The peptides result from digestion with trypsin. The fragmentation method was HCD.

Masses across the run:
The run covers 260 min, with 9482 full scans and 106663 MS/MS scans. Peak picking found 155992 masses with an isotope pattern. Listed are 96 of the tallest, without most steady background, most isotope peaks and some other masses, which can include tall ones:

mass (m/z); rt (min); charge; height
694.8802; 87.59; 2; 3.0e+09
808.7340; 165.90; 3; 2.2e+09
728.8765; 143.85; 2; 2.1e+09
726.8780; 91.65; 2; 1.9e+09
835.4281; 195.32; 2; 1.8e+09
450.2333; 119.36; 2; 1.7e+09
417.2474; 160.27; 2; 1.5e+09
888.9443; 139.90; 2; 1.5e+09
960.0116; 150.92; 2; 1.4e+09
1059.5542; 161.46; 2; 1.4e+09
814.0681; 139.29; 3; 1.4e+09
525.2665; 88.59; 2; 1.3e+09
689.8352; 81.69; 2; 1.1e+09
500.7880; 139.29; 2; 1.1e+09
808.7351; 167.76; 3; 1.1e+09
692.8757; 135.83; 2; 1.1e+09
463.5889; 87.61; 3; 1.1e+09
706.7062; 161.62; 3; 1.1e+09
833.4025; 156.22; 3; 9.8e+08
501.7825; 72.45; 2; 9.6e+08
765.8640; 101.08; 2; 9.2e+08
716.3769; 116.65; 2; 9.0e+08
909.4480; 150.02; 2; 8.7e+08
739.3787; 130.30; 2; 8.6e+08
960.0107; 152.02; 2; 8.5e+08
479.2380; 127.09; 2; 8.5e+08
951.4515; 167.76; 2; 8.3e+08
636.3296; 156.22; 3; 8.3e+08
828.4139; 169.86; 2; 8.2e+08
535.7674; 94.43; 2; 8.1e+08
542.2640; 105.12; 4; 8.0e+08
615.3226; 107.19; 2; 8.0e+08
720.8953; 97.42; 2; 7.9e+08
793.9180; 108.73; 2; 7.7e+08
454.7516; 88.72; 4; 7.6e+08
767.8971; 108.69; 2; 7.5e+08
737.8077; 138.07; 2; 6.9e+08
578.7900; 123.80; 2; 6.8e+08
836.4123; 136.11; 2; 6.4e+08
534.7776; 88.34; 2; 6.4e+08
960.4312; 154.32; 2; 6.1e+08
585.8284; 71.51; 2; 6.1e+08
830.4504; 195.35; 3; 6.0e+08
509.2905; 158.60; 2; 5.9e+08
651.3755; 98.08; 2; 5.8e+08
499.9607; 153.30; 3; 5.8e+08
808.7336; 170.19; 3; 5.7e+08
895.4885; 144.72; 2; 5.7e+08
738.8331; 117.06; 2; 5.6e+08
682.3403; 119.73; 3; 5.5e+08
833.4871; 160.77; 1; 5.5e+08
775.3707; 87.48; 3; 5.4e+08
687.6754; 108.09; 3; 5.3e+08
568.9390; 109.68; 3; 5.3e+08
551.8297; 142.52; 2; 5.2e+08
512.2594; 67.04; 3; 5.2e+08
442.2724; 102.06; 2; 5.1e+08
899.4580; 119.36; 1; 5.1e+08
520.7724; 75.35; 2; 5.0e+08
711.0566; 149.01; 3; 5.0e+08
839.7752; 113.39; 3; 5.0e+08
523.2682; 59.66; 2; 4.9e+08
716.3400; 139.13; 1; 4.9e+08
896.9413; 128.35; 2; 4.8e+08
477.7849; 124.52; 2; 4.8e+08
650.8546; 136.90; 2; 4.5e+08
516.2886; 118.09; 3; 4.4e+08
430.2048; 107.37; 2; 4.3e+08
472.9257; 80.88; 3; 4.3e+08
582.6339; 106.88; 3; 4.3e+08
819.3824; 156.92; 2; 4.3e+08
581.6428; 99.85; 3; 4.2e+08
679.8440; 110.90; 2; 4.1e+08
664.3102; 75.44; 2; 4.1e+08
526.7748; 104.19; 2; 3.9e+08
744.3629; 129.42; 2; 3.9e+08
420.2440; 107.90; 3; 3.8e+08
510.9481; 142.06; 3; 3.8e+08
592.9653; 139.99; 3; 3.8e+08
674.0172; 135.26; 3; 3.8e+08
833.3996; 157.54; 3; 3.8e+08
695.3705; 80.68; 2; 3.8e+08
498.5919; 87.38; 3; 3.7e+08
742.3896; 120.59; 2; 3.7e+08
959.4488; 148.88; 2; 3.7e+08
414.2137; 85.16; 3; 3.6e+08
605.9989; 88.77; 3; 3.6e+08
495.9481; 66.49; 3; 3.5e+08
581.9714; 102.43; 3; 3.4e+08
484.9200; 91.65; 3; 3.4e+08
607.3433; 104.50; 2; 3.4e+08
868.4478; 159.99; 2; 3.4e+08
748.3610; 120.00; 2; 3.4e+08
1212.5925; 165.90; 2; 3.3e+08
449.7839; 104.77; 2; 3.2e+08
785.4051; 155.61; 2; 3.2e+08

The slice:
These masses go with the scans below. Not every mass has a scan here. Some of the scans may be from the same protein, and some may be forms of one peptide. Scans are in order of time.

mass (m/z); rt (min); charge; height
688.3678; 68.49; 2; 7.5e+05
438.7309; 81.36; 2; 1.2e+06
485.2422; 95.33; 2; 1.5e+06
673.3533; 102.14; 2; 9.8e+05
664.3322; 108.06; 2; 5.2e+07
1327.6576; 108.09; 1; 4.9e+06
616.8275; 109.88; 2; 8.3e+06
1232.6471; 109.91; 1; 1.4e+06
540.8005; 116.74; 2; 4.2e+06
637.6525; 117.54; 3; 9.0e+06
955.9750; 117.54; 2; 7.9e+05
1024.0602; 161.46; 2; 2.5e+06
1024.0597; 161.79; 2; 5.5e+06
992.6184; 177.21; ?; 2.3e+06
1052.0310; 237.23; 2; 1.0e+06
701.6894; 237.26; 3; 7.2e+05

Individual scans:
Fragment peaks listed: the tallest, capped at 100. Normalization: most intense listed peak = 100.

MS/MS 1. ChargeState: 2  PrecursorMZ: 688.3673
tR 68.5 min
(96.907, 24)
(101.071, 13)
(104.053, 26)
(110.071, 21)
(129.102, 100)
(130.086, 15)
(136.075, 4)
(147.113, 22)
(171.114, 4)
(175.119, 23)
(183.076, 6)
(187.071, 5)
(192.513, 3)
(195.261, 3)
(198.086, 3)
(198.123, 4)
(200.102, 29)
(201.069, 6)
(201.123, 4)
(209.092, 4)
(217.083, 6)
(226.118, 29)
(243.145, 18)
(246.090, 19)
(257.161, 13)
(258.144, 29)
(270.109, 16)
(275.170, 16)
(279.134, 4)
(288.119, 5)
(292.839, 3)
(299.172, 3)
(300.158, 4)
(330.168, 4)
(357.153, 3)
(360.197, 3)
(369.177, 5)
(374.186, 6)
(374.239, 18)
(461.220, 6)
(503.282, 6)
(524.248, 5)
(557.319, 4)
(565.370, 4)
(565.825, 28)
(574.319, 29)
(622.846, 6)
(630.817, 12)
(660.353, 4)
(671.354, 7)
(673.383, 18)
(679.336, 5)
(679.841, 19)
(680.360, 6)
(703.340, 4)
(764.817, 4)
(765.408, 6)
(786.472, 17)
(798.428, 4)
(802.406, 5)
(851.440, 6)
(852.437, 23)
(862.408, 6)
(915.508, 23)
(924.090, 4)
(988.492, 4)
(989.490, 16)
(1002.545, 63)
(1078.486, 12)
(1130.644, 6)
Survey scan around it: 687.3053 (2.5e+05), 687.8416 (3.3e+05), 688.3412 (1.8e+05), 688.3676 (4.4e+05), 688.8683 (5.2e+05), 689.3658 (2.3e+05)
Interpreted peaks: 147.113 is y1, 574.319 is y6, 673.383 is y7, 786.472 is y8, 915.508 is y9, 461.220 is b4, 703.340 is b6, 802.406 is b7, 988.492 is b9, 129.102 is y1-H2O, 130.086 is y1-NH3, 201.123 is y2-NH3, 198.086 is b2-CH4SO, 679.841 is precursor-NH3 2+, 300.158 is int. GEL, 104.053 is immonium M
Candidate sequences: {"M(+15.99)NK(+14.02)GELVDAVAAK": "80%"}

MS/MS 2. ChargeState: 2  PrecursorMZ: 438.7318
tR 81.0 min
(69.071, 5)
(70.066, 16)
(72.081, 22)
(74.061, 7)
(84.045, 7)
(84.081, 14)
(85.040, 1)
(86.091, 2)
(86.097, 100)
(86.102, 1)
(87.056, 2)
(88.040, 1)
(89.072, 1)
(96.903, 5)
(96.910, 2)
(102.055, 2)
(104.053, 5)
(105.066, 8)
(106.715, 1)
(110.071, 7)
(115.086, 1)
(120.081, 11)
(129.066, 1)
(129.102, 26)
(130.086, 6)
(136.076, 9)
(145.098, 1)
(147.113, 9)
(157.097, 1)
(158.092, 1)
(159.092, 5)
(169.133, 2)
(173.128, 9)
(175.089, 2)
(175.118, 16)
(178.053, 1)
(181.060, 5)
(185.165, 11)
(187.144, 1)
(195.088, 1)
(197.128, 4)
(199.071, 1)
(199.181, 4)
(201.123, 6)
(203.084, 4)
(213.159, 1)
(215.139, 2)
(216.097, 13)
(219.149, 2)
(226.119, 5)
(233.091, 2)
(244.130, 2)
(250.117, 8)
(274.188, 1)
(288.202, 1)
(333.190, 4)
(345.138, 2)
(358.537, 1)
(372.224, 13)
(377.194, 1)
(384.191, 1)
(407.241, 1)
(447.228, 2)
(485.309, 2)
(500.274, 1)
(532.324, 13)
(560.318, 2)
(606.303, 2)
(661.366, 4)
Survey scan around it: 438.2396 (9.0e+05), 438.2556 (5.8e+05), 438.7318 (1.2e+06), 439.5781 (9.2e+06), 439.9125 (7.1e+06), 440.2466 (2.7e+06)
Interpreted peaks: 175.118 is y1, 288.202 is y2, 532.324 is y4, 661.366 is y5, 216.097 is b2, 345.138 is b3, 158.092 is y1-NH3, 199.071 is b2-NH3, 74.061 is a1, 84.045 is immonium E-H2O, 86.097 is immonium L/I, 87.056 is immonium N, 102.055 is immonium E, 104.053 is immonium M
Candidate sequences: {"TNEMLLR": "30%"}

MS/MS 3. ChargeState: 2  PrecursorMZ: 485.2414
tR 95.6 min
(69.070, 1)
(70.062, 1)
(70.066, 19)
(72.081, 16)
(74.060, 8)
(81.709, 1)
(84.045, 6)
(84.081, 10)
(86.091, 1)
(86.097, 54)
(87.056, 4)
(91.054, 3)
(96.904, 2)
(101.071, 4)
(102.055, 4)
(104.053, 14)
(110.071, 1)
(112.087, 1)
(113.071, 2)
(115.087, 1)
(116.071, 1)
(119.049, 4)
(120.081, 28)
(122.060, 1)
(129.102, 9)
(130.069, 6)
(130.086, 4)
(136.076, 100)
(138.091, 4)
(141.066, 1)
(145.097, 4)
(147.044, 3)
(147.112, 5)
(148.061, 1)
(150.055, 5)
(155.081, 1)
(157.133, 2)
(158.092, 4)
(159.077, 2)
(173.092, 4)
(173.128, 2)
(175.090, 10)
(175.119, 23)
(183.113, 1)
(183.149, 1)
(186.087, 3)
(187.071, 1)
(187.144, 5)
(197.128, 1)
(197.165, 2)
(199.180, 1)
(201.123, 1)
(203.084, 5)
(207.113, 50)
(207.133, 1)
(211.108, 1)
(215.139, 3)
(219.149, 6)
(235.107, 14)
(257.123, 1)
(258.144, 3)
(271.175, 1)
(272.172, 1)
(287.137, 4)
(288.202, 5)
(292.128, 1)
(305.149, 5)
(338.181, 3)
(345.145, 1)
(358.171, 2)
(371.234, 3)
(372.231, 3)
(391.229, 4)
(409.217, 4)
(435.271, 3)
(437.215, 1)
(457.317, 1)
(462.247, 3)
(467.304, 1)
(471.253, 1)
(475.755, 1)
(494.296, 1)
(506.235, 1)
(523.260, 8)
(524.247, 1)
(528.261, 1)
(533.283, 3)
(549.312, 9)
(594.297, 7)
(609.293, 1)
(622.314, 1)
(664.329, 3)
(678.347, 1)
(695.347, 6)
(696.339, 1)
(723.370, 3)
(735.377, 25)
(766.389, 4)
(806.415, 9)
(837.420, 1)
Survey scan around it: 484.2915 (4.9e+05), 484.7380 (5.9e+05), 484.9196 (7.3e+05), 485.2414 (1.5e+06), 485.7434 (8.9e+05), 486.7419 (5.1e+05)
Interpreted peaks: 175.119 is y1, 288.202 is y2, 435.271 is y3, 549.312 is y4, 735.377 is y6, 806.415 is y7, 235.107 is b2, 292.128 is b3, 158.092 is y1-NH3, 271.175 is y2-NH3, 207.113 is a2, 159.077 is int. GE-CO, 187.071 is int. GE, 84.045 is immonium E-H2O, 86.097 is immonium L/I, 87.056 is immonium N, 102.055 is immonium E, 112.087 is immonium R-NH3, 120.081 is immonium F, 136.076 is immonium Y
Candidate sequences: {"YAGENFLR": "99%"}
Protein: Fructose-1,6-bisphosphate aldolase (NIES30_06855, A0A1U7J8J2, Phormidium tenue)

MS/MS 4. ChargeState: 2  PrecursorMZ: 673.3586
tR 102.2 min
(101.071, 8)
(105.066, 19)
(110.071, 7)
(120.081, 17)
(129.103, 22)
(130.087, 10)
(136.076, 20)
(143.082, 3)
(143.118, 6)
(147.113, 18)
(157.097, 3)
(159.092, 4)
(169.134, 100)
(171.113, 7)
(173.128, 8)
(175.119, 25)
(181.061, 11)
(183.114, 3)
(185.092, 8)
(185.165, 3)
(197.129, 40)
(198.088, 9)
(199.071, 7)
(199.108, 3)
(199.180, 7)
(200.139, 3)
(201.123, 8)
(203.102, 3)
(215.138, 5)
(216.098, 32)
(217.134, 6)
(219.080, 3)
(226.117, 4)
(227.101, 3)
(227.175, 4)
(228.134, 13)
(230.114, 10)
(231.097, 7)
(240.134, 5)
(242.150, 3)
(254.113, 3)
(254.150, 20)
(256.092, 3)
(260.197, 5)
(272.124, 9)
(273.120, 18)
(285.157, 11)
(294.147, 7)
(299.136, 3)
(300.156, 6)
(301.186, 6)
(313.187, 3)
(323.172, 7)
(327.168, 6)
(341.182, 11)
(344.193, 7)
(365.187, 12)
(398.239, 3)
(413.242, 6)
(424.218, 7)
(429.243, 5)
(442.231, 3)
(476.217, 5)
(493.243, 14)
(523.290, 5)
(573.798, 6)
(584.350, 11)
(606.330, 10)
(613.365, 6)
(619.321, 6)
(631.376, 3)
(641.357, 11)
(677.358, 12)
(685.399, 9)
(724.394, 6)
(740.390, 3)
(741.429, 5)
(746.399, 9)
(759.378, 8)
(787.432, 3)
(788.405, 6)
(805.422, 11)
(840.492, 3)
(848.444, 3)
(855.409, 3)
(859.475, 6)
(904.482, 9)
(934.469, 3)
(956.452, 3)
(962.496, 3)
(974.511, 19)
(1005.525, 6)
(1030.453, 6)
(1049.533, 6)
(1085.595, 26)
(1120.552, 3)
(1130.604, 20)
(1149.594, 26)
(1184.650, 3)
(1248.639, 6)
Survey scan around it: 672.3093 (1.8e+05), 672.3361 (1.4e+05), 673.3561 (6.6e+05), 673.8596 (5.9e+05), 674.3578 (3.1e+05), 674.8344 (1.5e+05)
Interpreted peaks: 147.113 is y1, 294.147 is y2, 365.187 is y3, 493.243 is y4, 606.330 is y5, 677.358 is y6, 805.422 is y7, 904.482 is y8, 1005.525 is y9, 1149.594 is y11, 1248.639 is y12, 197.129 is b2, 254.150 is b3, 341.182 is b4, 442.231 is b5, 740.390 is b8, 129.103 is y1-H2O, 130.087 is y1-NH3, 301.186 is y3-CH4SO, 429.243 is y4-CH4SO, 476.217 is y4-NH3, 613.365 is y6-CH4SO, 741.429 is y7-CH4SO, 788.405 is y7-NH3, 840.492 is y8-CH4SO, 1085.595 is y11-CH4SO, 323.172 is b4-H2O, 424.218 is b5-H2O, 523.290 is b6-H2O, 169.134 is a2, 313.187 is a4, 641.357 is precursor-CH4SO 2+, 101.071 is immonium Q
Candidate sequences: {"PVGSTVQAIQAM(+15.99)K": "99%"}

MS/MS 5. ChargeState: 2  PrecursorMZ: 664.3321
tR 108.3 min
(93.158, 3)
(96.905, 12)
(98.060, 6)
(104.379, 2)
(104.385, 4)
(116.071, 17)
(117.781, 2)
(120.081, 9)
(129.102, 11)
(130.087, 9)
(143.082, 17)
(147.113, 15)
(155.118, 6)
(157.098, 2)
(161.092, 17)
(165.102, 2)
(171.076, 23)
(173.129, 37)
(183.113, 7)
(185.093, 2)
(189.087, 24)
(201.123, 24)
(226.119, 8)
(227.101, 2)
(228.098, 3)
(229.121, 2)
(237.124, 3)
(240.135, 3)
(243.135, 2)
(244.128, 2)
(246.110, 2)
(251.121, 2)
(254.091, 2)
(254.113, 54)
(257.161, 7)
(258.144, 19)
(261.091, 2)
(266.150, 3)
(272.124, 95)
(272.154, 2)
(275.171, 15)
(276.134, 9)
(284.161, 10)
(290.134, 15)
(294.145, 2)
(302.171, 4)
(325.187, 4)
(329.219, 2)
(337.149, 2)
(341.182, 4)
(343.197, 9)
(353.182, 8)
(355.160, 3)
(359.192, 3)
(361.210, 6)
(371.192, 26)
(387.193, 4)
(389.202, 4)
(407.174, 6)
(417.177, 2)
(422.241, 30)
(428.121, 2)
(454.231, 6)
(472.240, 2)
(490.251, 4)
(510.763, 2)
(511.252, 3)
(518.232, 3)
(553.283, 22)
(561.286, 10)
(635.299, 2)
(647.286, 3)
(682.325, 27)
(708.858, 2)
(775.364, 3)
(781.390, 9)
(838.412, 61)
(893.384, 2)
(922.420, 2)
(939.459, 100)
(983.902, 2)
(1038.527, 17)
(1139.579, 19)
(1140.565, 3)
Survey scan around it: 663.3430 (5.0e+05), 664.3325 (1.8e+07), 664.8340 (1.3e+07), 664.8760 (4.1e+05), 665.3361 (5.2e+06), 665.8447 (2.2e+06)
Interpreted peaks: 147.113 is y1, 275.171 is y2, 422.241 is y3, 553.283 is y4, 682.325 is y5, 781.390 is y6, 838.412 is y7, 939.459 is y8, 1038.527 is y9, 1139.579 is y10, 189.087 is b2, 290.134 is b3, 389.202 is b4, 490.251 is b5, 129.102 is y1-H2O, 130.087 is y1-NH3, 257.161 is y2-H2O, 258.144 is y2-NH3, 510.763 is y9-H2O 2+, 511.252 is y9-NH3 2+, 561.286 is y10-H2O 2+, 171.076 is b2-H2O, 272.124 is b3-H2O, 371.192 is b4-H2O, 472.240 is b5-H2O, 161.092 is a2, 361.210 is a4, 157.098 is int. GV, 173.129 is int. TV-CO, 183.113 is int. TV-H2O, 201.123 is int. TV, 229.121 is int. VE, 261.091 is int. EM, 276.134 is int. FQ, 284.161 is int. TTV-H2O, 302.171 is int. TTV, 359.192 is int. TVTG, 407.174 is int. MFQ, 120.081 is immonium F
Candidate sequences: {"STTVTGVEMFQK": "99%"}

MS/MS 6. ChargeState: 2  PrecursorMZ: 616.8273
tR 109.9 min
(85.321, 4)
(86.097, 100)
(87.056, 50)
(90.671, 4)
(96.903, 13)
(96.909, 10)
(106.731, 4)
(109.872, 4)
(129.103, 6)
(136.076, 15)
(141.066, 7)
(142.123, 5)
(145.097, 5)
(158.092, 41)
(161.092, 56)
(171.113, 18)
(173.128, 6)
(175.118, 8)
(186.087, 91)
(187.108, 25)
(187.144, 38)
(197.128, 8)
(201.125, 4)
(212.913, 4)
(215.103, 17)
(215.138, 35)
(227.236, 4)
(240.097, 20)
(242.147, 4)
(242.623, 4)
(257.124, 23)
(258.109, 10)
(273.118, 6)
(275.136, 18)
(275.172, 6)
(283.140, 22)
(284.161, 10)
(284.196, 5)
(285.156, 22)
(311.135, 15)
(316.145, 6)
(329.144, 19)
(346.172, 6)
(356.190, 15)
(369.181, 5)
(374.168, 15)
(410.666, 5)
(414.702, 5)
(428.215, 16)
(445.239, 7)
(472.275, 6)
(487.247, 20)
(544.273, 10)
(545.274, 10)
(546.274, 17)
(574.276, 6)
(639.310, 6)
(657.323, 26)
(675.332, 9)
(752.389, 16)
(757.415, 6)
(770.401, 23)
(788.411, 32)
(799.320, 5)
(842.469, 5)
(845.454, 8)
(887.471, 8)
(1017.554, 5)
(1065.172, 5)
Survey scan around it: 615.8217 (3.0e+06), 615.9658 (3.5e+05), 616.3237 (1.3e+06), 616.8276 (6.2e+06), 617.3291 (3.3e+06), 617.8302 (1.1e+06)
Interpreted peaks: 161.092 is y2, 275.136 is y3, 346.172 is y4, 445.239 is y5, 215.138 is b2, 487.247 is b5, 574.276 is b6, 675.332 is b7, 788.411 is b8, 887.471 is b9, 257.124 is y3-H2O, 258.109 is y3-NH3, 329.144 is y4-NH3, 428.215 is y5-NH3, 197.128 is b2-H2O, 284.161 is b3-H2O, 657.323 is b7-H2O, 770.401 is b8-H2O, 187.144 is a2, 158.092 is int. NA-CO, 171.113 is int. VA, 186.087 is int. NA, 273.118 is int. SNA, 284.196 is int. IVA, 285.156 is int. VAN, 356.190 is int. VANA, 374.168 is int. TSNA, 86.097 is immonium L/I, 87.056 is immonium N
Candidate sequences: {"ITSNASTIVANAA": "99%"}

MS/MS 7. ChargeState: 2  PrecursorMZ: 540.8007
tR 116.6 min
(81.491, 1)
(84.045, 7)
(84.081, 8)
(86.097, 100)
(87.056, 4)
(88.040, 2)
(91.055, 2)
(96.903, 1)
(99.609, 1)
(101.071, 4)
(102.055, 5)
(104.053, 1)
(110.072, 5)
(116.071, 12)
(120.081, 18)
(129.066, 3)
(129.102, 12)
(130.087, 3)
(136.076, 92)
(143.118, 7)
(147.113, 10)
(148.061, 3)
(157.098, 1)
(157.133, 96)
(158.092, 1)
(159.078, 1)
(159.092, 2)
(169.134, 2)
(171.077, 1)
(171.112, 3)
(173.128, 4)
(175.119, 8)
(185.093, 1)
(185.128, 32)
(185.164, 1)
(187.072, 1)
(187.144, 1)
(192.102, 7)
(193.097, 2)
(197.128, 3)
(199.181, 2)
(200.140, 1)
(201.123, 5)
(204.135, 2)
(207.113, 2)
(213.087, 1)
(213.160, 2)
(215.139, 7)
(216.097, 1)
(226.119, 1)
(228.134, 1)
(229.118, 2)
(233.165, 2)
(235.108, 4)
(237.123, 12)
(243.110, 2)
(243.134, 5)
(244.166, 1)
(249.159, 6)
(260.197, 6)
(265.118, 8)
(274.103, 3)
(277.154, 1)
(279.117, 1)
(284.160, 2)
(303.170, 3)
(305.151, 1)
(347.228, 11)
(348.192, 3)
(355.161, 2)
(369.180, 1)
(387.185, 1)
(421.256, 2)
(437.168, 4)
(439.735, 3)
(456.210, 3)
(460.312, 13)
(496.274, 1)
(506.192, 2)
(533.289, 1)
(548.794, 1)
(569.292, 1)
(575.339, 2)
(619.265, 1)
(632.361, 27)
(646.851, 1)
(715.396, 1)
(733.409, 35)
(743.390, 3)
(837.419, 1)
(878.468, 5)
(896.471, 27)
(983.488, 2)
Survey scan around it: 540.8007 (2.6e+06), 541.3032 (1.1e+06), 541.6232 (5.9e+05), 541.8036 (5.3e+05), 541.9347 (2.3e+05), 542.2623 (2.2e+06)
Interpreted peaks: 147.113 is y1, 260.197 is y2, 347.228 is y3, 460.312 is y4, 575.339 is y5, 632.361 is y6, 733.409 is y7, 896.471 is y8, 185.128 is b2, 348.192 is b3, 129.102 is y1-H2O, 130.087 is y1-NH3, 715.396 is y7-H2O, 878.468 is y8-H2O, 439.735 is y8-H2O 2+, 496.274 is y9-H2O 2+, 157.133 is a2, 159.078 is int. TG, 173.128 is int. IS-CO, 201.123 is int. IS, 229.118 is int. DI, 237.123 is int. YT-CO, 249.159 is int. LY-CO, 265.118 is int. YT, 274.103 is int. TGD, 277.154 is int. LY, 387.185 is int. TGDI, 437.168 is int. YTGD, 84.081 is immonium K-NH3, 86.097 is immonium L/I, 88.040 is immonium D, 136.076 is immonium Y
Candidate sequences: {"ALYTGDISLK": "99%"}

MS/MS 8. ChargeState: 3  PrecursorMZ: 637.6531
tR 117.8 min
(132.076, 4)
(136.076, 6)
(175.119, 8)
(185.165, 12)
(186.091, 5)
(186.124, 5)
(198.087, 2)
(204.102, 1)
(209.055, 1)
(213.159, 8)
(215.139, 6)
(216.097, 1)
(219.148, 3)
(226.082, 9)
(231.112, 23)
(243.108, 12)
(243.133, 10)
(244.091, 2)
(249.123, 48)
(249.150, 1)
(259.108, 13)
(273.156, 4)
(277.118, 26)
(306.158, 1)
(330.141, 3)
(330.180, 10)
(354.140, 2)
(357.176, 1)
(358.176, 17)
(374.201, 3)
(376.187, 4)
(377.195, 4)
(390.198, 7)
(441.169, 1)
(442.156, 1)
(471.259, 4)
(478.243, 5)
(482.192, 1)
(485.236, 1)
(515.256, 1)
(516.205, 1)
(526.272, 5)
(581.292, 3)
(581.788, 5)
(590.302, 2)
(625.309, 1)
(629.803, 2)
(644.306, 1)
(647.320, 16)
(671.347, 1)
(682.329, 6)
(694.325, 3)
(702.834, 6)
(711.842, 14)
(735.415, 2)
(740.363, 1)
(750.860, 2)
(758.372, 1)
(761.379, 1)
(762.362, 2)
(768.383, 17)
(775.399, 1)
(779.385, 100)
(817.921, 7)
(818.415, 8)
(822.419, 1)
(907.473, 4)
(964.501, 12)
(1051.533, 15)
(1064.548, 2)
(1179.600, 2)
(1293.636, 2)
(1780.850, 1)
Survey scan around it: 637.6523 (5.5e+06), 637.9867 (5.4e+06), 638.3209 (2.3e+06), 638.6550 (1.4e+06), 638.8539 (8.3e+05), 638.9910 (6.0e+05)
Interpreted peaks: 175.119 is y1, 306.158 is y2, 377.195 is y3, 478.243 is y4, 625.309 is y5, 682.329 is y6, 779.385 is y7, 390.198 is y7 2+, 907.473 is y8, 964.501 is y9, 1051.533 is y10, 526.272 is y10 2+, 1179.600 is y11, 590.302 is y11 2+, 1293.636 is y12, 647.320 is y12 2+, 711.842 is y13 2+, 768.383 is y14 2+, 817.921 is y15 2+, 277.118 is b2, 376.187 is b3, 231.112 is y4-NH3 2+, 761.379 is y7-H2O, 762.362 is y7-NH3, 581.292 is y11-H2O 2+, 581.788 is y11-NH3 2+, 702.834 is y13-H2O 2+, 259.108 is b2-H2O, 358.176 is b3-H2O, 471.259 is b4-H2O, 249.123 is a2, 185.165 is int. VL-CO, 186.124 is int. GK, 198.087 is int. QS-H2O, 213.159 is int. VL, 215.139 is int. LE-CO, 216.097 is int. QS, 226.082 is int. EN-H2O, 243.108 is int. NQ, 243.133 is int. LE, 244.091 is int. EN, 273.156 is int. SGK, 330.141 is int. NQS, 357.176 is int. LEN, 485.236 is int. LENQ
Candidate sequences: {"EFVLENQSGKPGFTAMR": "99%"}

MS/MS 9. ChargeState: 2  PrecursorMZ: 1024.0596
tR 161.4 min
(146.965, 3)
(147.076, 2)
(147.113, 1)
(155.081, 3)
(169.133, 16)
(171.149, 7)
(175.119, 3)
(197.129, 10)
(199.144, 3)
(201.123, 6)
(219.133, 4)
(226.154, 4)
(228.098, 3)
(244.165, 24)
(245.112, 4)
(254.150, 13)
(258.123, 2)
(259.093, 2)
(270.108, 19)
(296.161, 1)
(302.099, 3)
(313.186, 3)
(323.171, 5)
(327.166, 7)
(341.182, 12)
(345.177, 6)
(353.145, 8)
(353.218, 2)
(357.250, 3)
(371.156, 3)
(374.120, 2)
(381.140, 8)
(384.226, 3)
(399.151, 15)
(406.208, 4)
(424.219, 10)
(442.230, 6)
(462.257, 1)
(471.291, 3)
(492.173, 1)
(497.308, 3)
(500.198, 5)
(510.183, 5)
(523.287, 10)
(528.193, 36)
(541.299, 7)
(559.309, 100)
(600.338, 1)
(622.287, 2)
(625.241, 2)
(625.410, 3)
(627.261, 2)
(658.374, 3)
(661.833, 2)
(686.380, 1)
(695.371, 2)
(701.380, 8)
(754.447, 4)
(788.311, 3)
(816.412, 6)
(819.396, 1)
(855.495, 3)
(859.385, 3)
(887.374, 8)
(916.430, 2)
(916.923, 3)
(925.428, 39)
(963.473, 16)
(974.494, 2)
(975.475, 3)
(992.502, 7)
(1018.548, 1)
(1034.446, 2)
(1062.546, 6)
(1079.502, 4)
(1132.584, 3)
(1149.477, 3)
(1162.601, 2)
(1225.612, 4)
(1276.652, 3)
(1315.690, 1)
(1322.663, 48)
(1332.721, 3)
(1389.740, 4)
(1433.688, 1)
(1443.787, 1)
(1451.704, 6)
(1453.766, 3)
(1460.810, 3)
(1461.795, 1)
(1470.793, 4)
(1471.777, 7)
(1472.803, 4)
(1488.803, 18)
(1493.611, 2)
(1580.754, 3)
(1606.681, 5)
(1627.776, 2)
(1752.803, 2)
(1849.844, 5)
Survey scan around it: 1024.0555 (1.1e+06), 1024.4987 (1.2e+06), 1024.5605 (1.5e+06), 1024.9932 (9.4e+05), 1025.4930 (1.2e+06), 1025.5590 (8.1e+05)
Interpreted peaks: 219.133 is y2, 462.257 is y5, 559.309 is y6, 658.374 is y7, 384.226 is b4, 497.308 is b5, 625.410 is b6, 754.447 is b7, 855.495 is b8, 1018.548 is b9, 1132.584 is b10, 1332.721 is b12, 1389.740 is b13, 695.371 is b13 2+, 1488.803 is b14, 201.123 is y2-H2O, 345.177 is y4-H2O, 541.299 is y6-H2O, 1276.652 is y13-NH3, 1315.690 is b12-NH3, 1470.793 is b14-H2O, 1471.777 is b14-NH3, 1460.810 is a14, 254.150 is int. GVP, 341.182 is int. PVGS, 353.218 is int. GVPV, 442.230 is int. PVGST
Candidate sequences: {"VLNGLKETYNSLGVPVGSTV": "99%"}

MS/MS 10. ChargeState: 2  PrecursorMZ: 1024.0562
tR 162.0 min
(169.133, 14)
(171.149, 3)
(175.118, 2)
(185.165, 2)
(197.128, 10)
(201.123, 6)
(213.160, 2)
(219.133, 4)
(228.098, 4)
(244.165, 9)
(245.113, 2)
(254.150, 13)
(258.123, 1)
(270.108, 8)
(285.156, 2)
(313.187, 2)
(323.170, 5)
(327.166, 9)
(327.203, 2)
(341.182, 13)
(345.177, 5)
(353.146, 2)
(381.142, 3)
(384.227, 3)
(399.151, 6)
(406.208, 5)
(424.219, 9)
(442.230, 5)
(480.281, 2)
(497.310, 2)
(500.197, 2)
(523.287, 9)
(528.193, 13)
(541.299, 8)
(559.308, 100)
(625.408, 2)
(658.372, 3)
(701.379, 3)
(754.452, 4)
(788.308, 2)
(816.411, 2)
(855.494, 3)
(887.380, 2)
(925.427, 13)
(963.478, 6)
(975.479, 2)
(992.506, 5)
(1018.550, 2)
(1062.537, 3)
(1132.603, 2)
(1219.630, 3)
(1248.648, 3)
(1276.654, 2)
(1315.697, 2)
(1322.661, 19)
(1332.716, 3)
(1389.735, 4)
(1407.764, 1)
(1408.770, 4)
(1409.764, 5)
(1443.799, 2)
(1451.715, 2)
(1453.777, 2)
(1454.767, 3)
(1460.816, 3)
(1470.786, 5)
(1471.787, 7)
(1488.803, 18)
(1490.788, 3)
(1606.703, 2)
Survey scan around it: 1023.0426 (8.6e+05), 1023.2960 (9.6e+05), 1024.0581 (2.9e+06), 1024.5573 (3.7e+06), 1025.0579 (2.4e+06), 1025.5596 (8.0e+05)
The same precursor as scan 9. Recurring here: scan 9's b9, b10, b12, b13, b14, y2, y6 and y7.
Interpreted peaks: 219.133 is y2, 559.308 is y6, 658.372 is y7, 213.160 is b2, 327.203 is b3, 384.227 is b4, 497.310 is b5, 625.408 is b6, 754.452 is b7, 855.494 is b8, 1018.550 is b9, 1132.603 is b10, 1219.630 is b11, 1332.716 is b12, 1389.735 is b13, 1488.803 is b14, 201.123 is y2-H2O, 345.177 is y4-H2O, 541.299 is y6-H2O, 1276.654 is y13-NH3, 480.281 is b5-NH3, 1315.697 is b12-NH3, 1470.786 is b14-H2O, 1471.787 is b14-NH3, 185.165 is a2, 1460.816 is a14, 169.133 is int. VP-CO, 197.128 is int. VP, 254.150 is int. GVP, 285.156 is int. LNG, 341.182 is int. PVGS, 442.230 is int. PVGST
Candidate sequences: {"VLNGLKETYNSLGVPVGSTV": "99%"}

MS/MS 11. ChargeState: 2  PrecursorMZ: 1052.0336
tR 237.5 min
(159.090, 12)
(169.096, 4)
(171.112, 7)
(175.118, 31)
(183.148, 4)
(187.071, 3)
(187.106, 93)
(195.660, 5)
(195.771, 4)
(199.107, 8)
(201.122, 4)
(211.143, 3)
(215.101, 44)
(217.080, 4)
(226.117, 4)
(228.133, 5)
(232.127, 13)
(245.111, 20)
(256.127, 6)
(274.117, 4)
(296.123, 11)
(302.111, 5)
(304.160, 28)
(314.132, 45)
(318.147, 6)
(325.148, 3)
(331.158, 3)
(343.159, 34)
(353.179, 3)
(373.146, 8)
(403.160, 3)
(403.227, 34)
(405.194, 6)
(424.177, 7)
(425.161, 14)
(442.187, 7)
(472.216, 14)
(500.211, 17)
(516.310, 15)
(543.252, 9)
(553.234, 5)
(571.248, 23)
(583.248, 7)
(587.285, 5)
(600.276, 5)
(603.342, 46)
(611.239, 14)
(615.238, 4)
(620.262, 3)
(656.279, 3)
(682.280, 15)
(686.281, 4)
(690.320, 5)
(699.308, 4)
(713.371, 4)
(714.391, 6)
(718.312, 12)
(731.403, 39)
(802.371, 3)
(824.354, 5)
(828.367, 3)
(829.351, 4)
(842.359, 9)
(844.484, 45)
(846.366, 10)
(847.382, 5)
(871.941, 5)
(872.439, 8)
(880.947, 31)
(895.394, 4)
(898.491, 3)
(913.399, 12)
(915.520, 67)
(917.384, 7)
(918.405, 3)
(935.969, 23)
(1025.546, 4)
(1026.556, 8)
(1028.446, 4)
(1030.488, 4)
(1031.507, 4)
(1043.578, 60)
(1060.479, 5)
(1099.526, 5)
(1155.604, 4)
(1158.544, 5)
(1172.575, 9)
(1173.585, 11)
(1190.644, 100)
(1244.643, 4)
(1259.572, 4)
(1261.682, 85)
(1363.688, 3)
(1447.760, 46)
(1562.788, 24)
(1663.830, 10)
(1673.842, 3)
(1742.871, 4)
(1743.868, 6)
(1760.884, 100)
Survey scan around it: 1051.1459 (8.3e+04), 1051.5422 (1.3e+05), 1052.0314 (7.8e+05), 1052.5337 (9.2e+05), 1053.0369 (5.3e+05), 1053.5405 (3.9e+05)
Interpreted peaks: 175.118 is y1, 304.160 is y2, 403.227 is y3, 516.310 is y4, 603.342 is y5, 731.403 is y6, 844.484 is y7, 915.520 is y8, 1043.578 is y9, 1190.644 is y10, 1261.682 is y11, 1447.760 is y12, 1562.788 is y13, 1663.830 is y14, 1760.884 is y15, 880.947 is y15 2+, 215.101 is b2, 343.159 is b3, 656.279 is b6, 842.359 is b7, 913.399 is b8, 898.491 is y8-NH3, 1026.556 is y9-NH3, 1742.871 is y15-H2O, 1743.868 is y15-NH3, 871.941 is y15-H2O 2+, 872.439 is y15-NH3 2+, 935.969 is y16-H2O 2+, 325.148 is b3-H2O, 824.354 is b7-H2O, 895.394 is b8-H2O, 187.106 is a2, 171.112 is int. PT-CO, 199.107 is int. PT, 201.122 is int. SL, 217.080 is int. TD, 226.117 is int. QP, 228.133 is int. VQ, 274.117 is int. DW-CO, 296.123 is int. PTD-H2O, 302.111 is int. DW, 314.132 is int. PTD, 373.146 is int. DWA, 403.160 is int. TDW, 500.211 is int. PTDW, 571.248 is int. PTDWA, 718.312 is int. PTDWAF, 159.090 is immonium W
Candidate sequences: {"DVQPTDWAFQALQSLVER": "99%"}

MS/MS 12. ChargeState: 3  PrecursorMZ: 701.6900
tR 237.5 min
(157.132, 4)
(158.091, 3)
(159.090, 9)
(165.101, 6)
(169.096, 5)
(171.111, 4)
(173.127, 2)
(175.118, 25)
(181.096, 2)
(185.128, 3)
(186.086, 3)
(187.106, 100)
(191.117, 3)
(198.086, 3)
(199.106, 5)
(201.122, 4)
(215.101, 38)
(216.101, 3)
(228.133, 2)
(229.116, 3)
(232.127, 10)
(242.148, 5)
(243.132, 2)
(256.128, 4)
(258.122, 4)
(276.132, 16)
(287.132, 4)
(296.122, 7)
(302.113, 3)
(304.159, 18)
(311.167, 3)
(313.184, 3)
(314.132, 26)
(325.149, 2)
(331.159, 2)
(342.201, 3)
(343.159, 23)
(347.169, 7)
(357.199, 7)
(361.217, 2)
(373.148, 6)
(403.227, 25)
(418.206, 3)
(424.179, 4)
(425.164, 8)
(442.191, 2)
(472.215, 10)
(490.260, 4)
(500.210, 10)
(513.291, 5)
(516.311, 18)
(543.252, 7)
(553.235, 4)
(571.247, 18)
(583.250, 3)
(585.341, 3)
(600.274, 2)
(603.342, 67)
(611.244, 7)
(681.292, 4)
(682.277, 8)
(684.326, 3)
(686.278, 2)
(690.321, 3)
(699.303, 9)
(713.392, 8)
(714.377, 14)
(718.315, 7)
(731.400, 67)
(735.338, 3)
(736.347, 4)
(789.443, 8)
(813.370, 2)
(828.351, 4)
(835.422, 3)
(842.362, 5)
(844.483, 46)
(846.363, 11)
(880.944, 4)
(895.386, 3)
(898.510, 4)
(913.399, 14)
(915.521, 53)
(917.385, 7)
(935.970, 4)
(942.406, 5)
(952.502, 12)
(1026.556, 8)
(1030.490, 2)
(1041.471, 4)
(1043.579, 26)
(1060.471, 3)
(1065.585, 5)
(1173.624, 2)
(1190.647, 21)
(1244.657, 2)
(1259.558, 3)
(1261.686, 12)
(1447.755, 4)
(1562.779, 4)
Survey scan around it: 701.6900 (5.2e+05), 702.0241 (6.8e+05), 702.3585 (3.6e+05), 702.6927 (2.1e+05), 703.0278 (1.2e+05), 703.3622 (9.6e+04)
The same neutral mass as scan 11, at another charge and at about the same time. Recurring here: scan 11's y7, y8, y9, y10, y11, y12, y13 and y15 2+.
Interpreted peaks: 175.118 is y1, 304.159 is y2, 403.227 is y3, 516.311 is y4, 603.342 is y5, 731.400 is y6, 844.483 is y7, 915.521 is y8, 1043.579 is y9, 1190.647 is y10, 1261.686 is y11, 1447.755 is y12, 1562.779 is y13, 880.944 is y15 2+, 215.101 is b2, 343.159 is b3, 842.362 is b7, 913.399 is b8, 1060.471 is b9, 1259.558 is b11, 158.091 is y1-NH3, 287.132 is y2-NH3, 713.392 is y6-H2O, 714.377 is y6-NH3, 357.199 is y6-H2O 2+, 1026.556 is y9-NH3, 513.291 is y9-H2O 2+, 1173.624 is y10-NH3, 1244.657 is y11-NH3, 935.970 is y16-H2O 2+, 325.149 is b3-H2O, 895.386 is b8-H2O, 187.106 is a2, 157.132 is int. AL-CO, 171.111 is int. PT-CO, 173.127 is int. SL-CO, 181.096 is int. PT-H2O, 185.128 is int. AL, 199.106 is int. PT, 201.122 is int. SL, 228.133 is int. VQ, 229.116 is int. VE, 242.148 is int. LQ, 258.122 is int. WA, 276.132 is int. FQ, 296.122 is int. PTD-H2O, 302.113 is int. DW, 313.184 is int. QAL, 314.132 is int. PTD, 342.201 is int. LVE, 347.169 is int. AFQ, 373.148 is int. DWA, 418.206 is int. AFQA, 442.191 is int. QPTD, 500.210 is int. PTDW, 571.247 is int. PTDWA, 718.315 is int. PTDWAF, 159.090 is immonium W
Candidate sequences: {"DVQPTDWAFQALQSLVER": "99%"}

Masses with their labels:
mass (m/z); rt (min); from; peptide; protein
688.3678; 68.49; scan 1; M(+15.99)NK(+14.02)GELVDAVAAK (uncertain); -
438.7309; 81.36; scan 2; TNEMLLR (only a guess); -
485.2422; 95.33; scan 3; YAGENFLR; Fructose-1,6-bisphosphate aldolase (A0A1U7J8J2)
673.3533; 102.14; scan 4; PVGSTVQAIQAM(+15.99)K; -
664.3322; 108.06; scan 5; STTVTGVEMFQK; -
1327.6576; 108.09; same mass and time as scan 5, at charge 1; STTVTGVEMFQK; -
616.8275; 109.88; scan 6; ITSNASTIVANAA; -
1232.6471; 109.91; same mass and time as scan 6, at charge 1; ITSNASTIVANAA; -
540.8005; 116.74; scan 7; ALYTGDISLK; -
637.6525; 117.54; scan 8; EFVLENQSGKPGFTAMR; -
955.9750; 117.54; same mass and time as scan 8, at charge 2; EFVLENQSGKPGFTAMR; -
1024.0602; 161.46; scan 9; VLNGLKETYNSLGVPVGSTV; -
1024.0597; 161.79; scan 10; VLNGLKETYNSLGVPVGSTV; -
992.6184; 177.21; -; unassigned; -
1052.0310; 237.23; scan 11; DVQPTDWAFQALQSLVER; -
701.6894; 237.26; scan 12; DVQPTDWAFQALQSLVER; -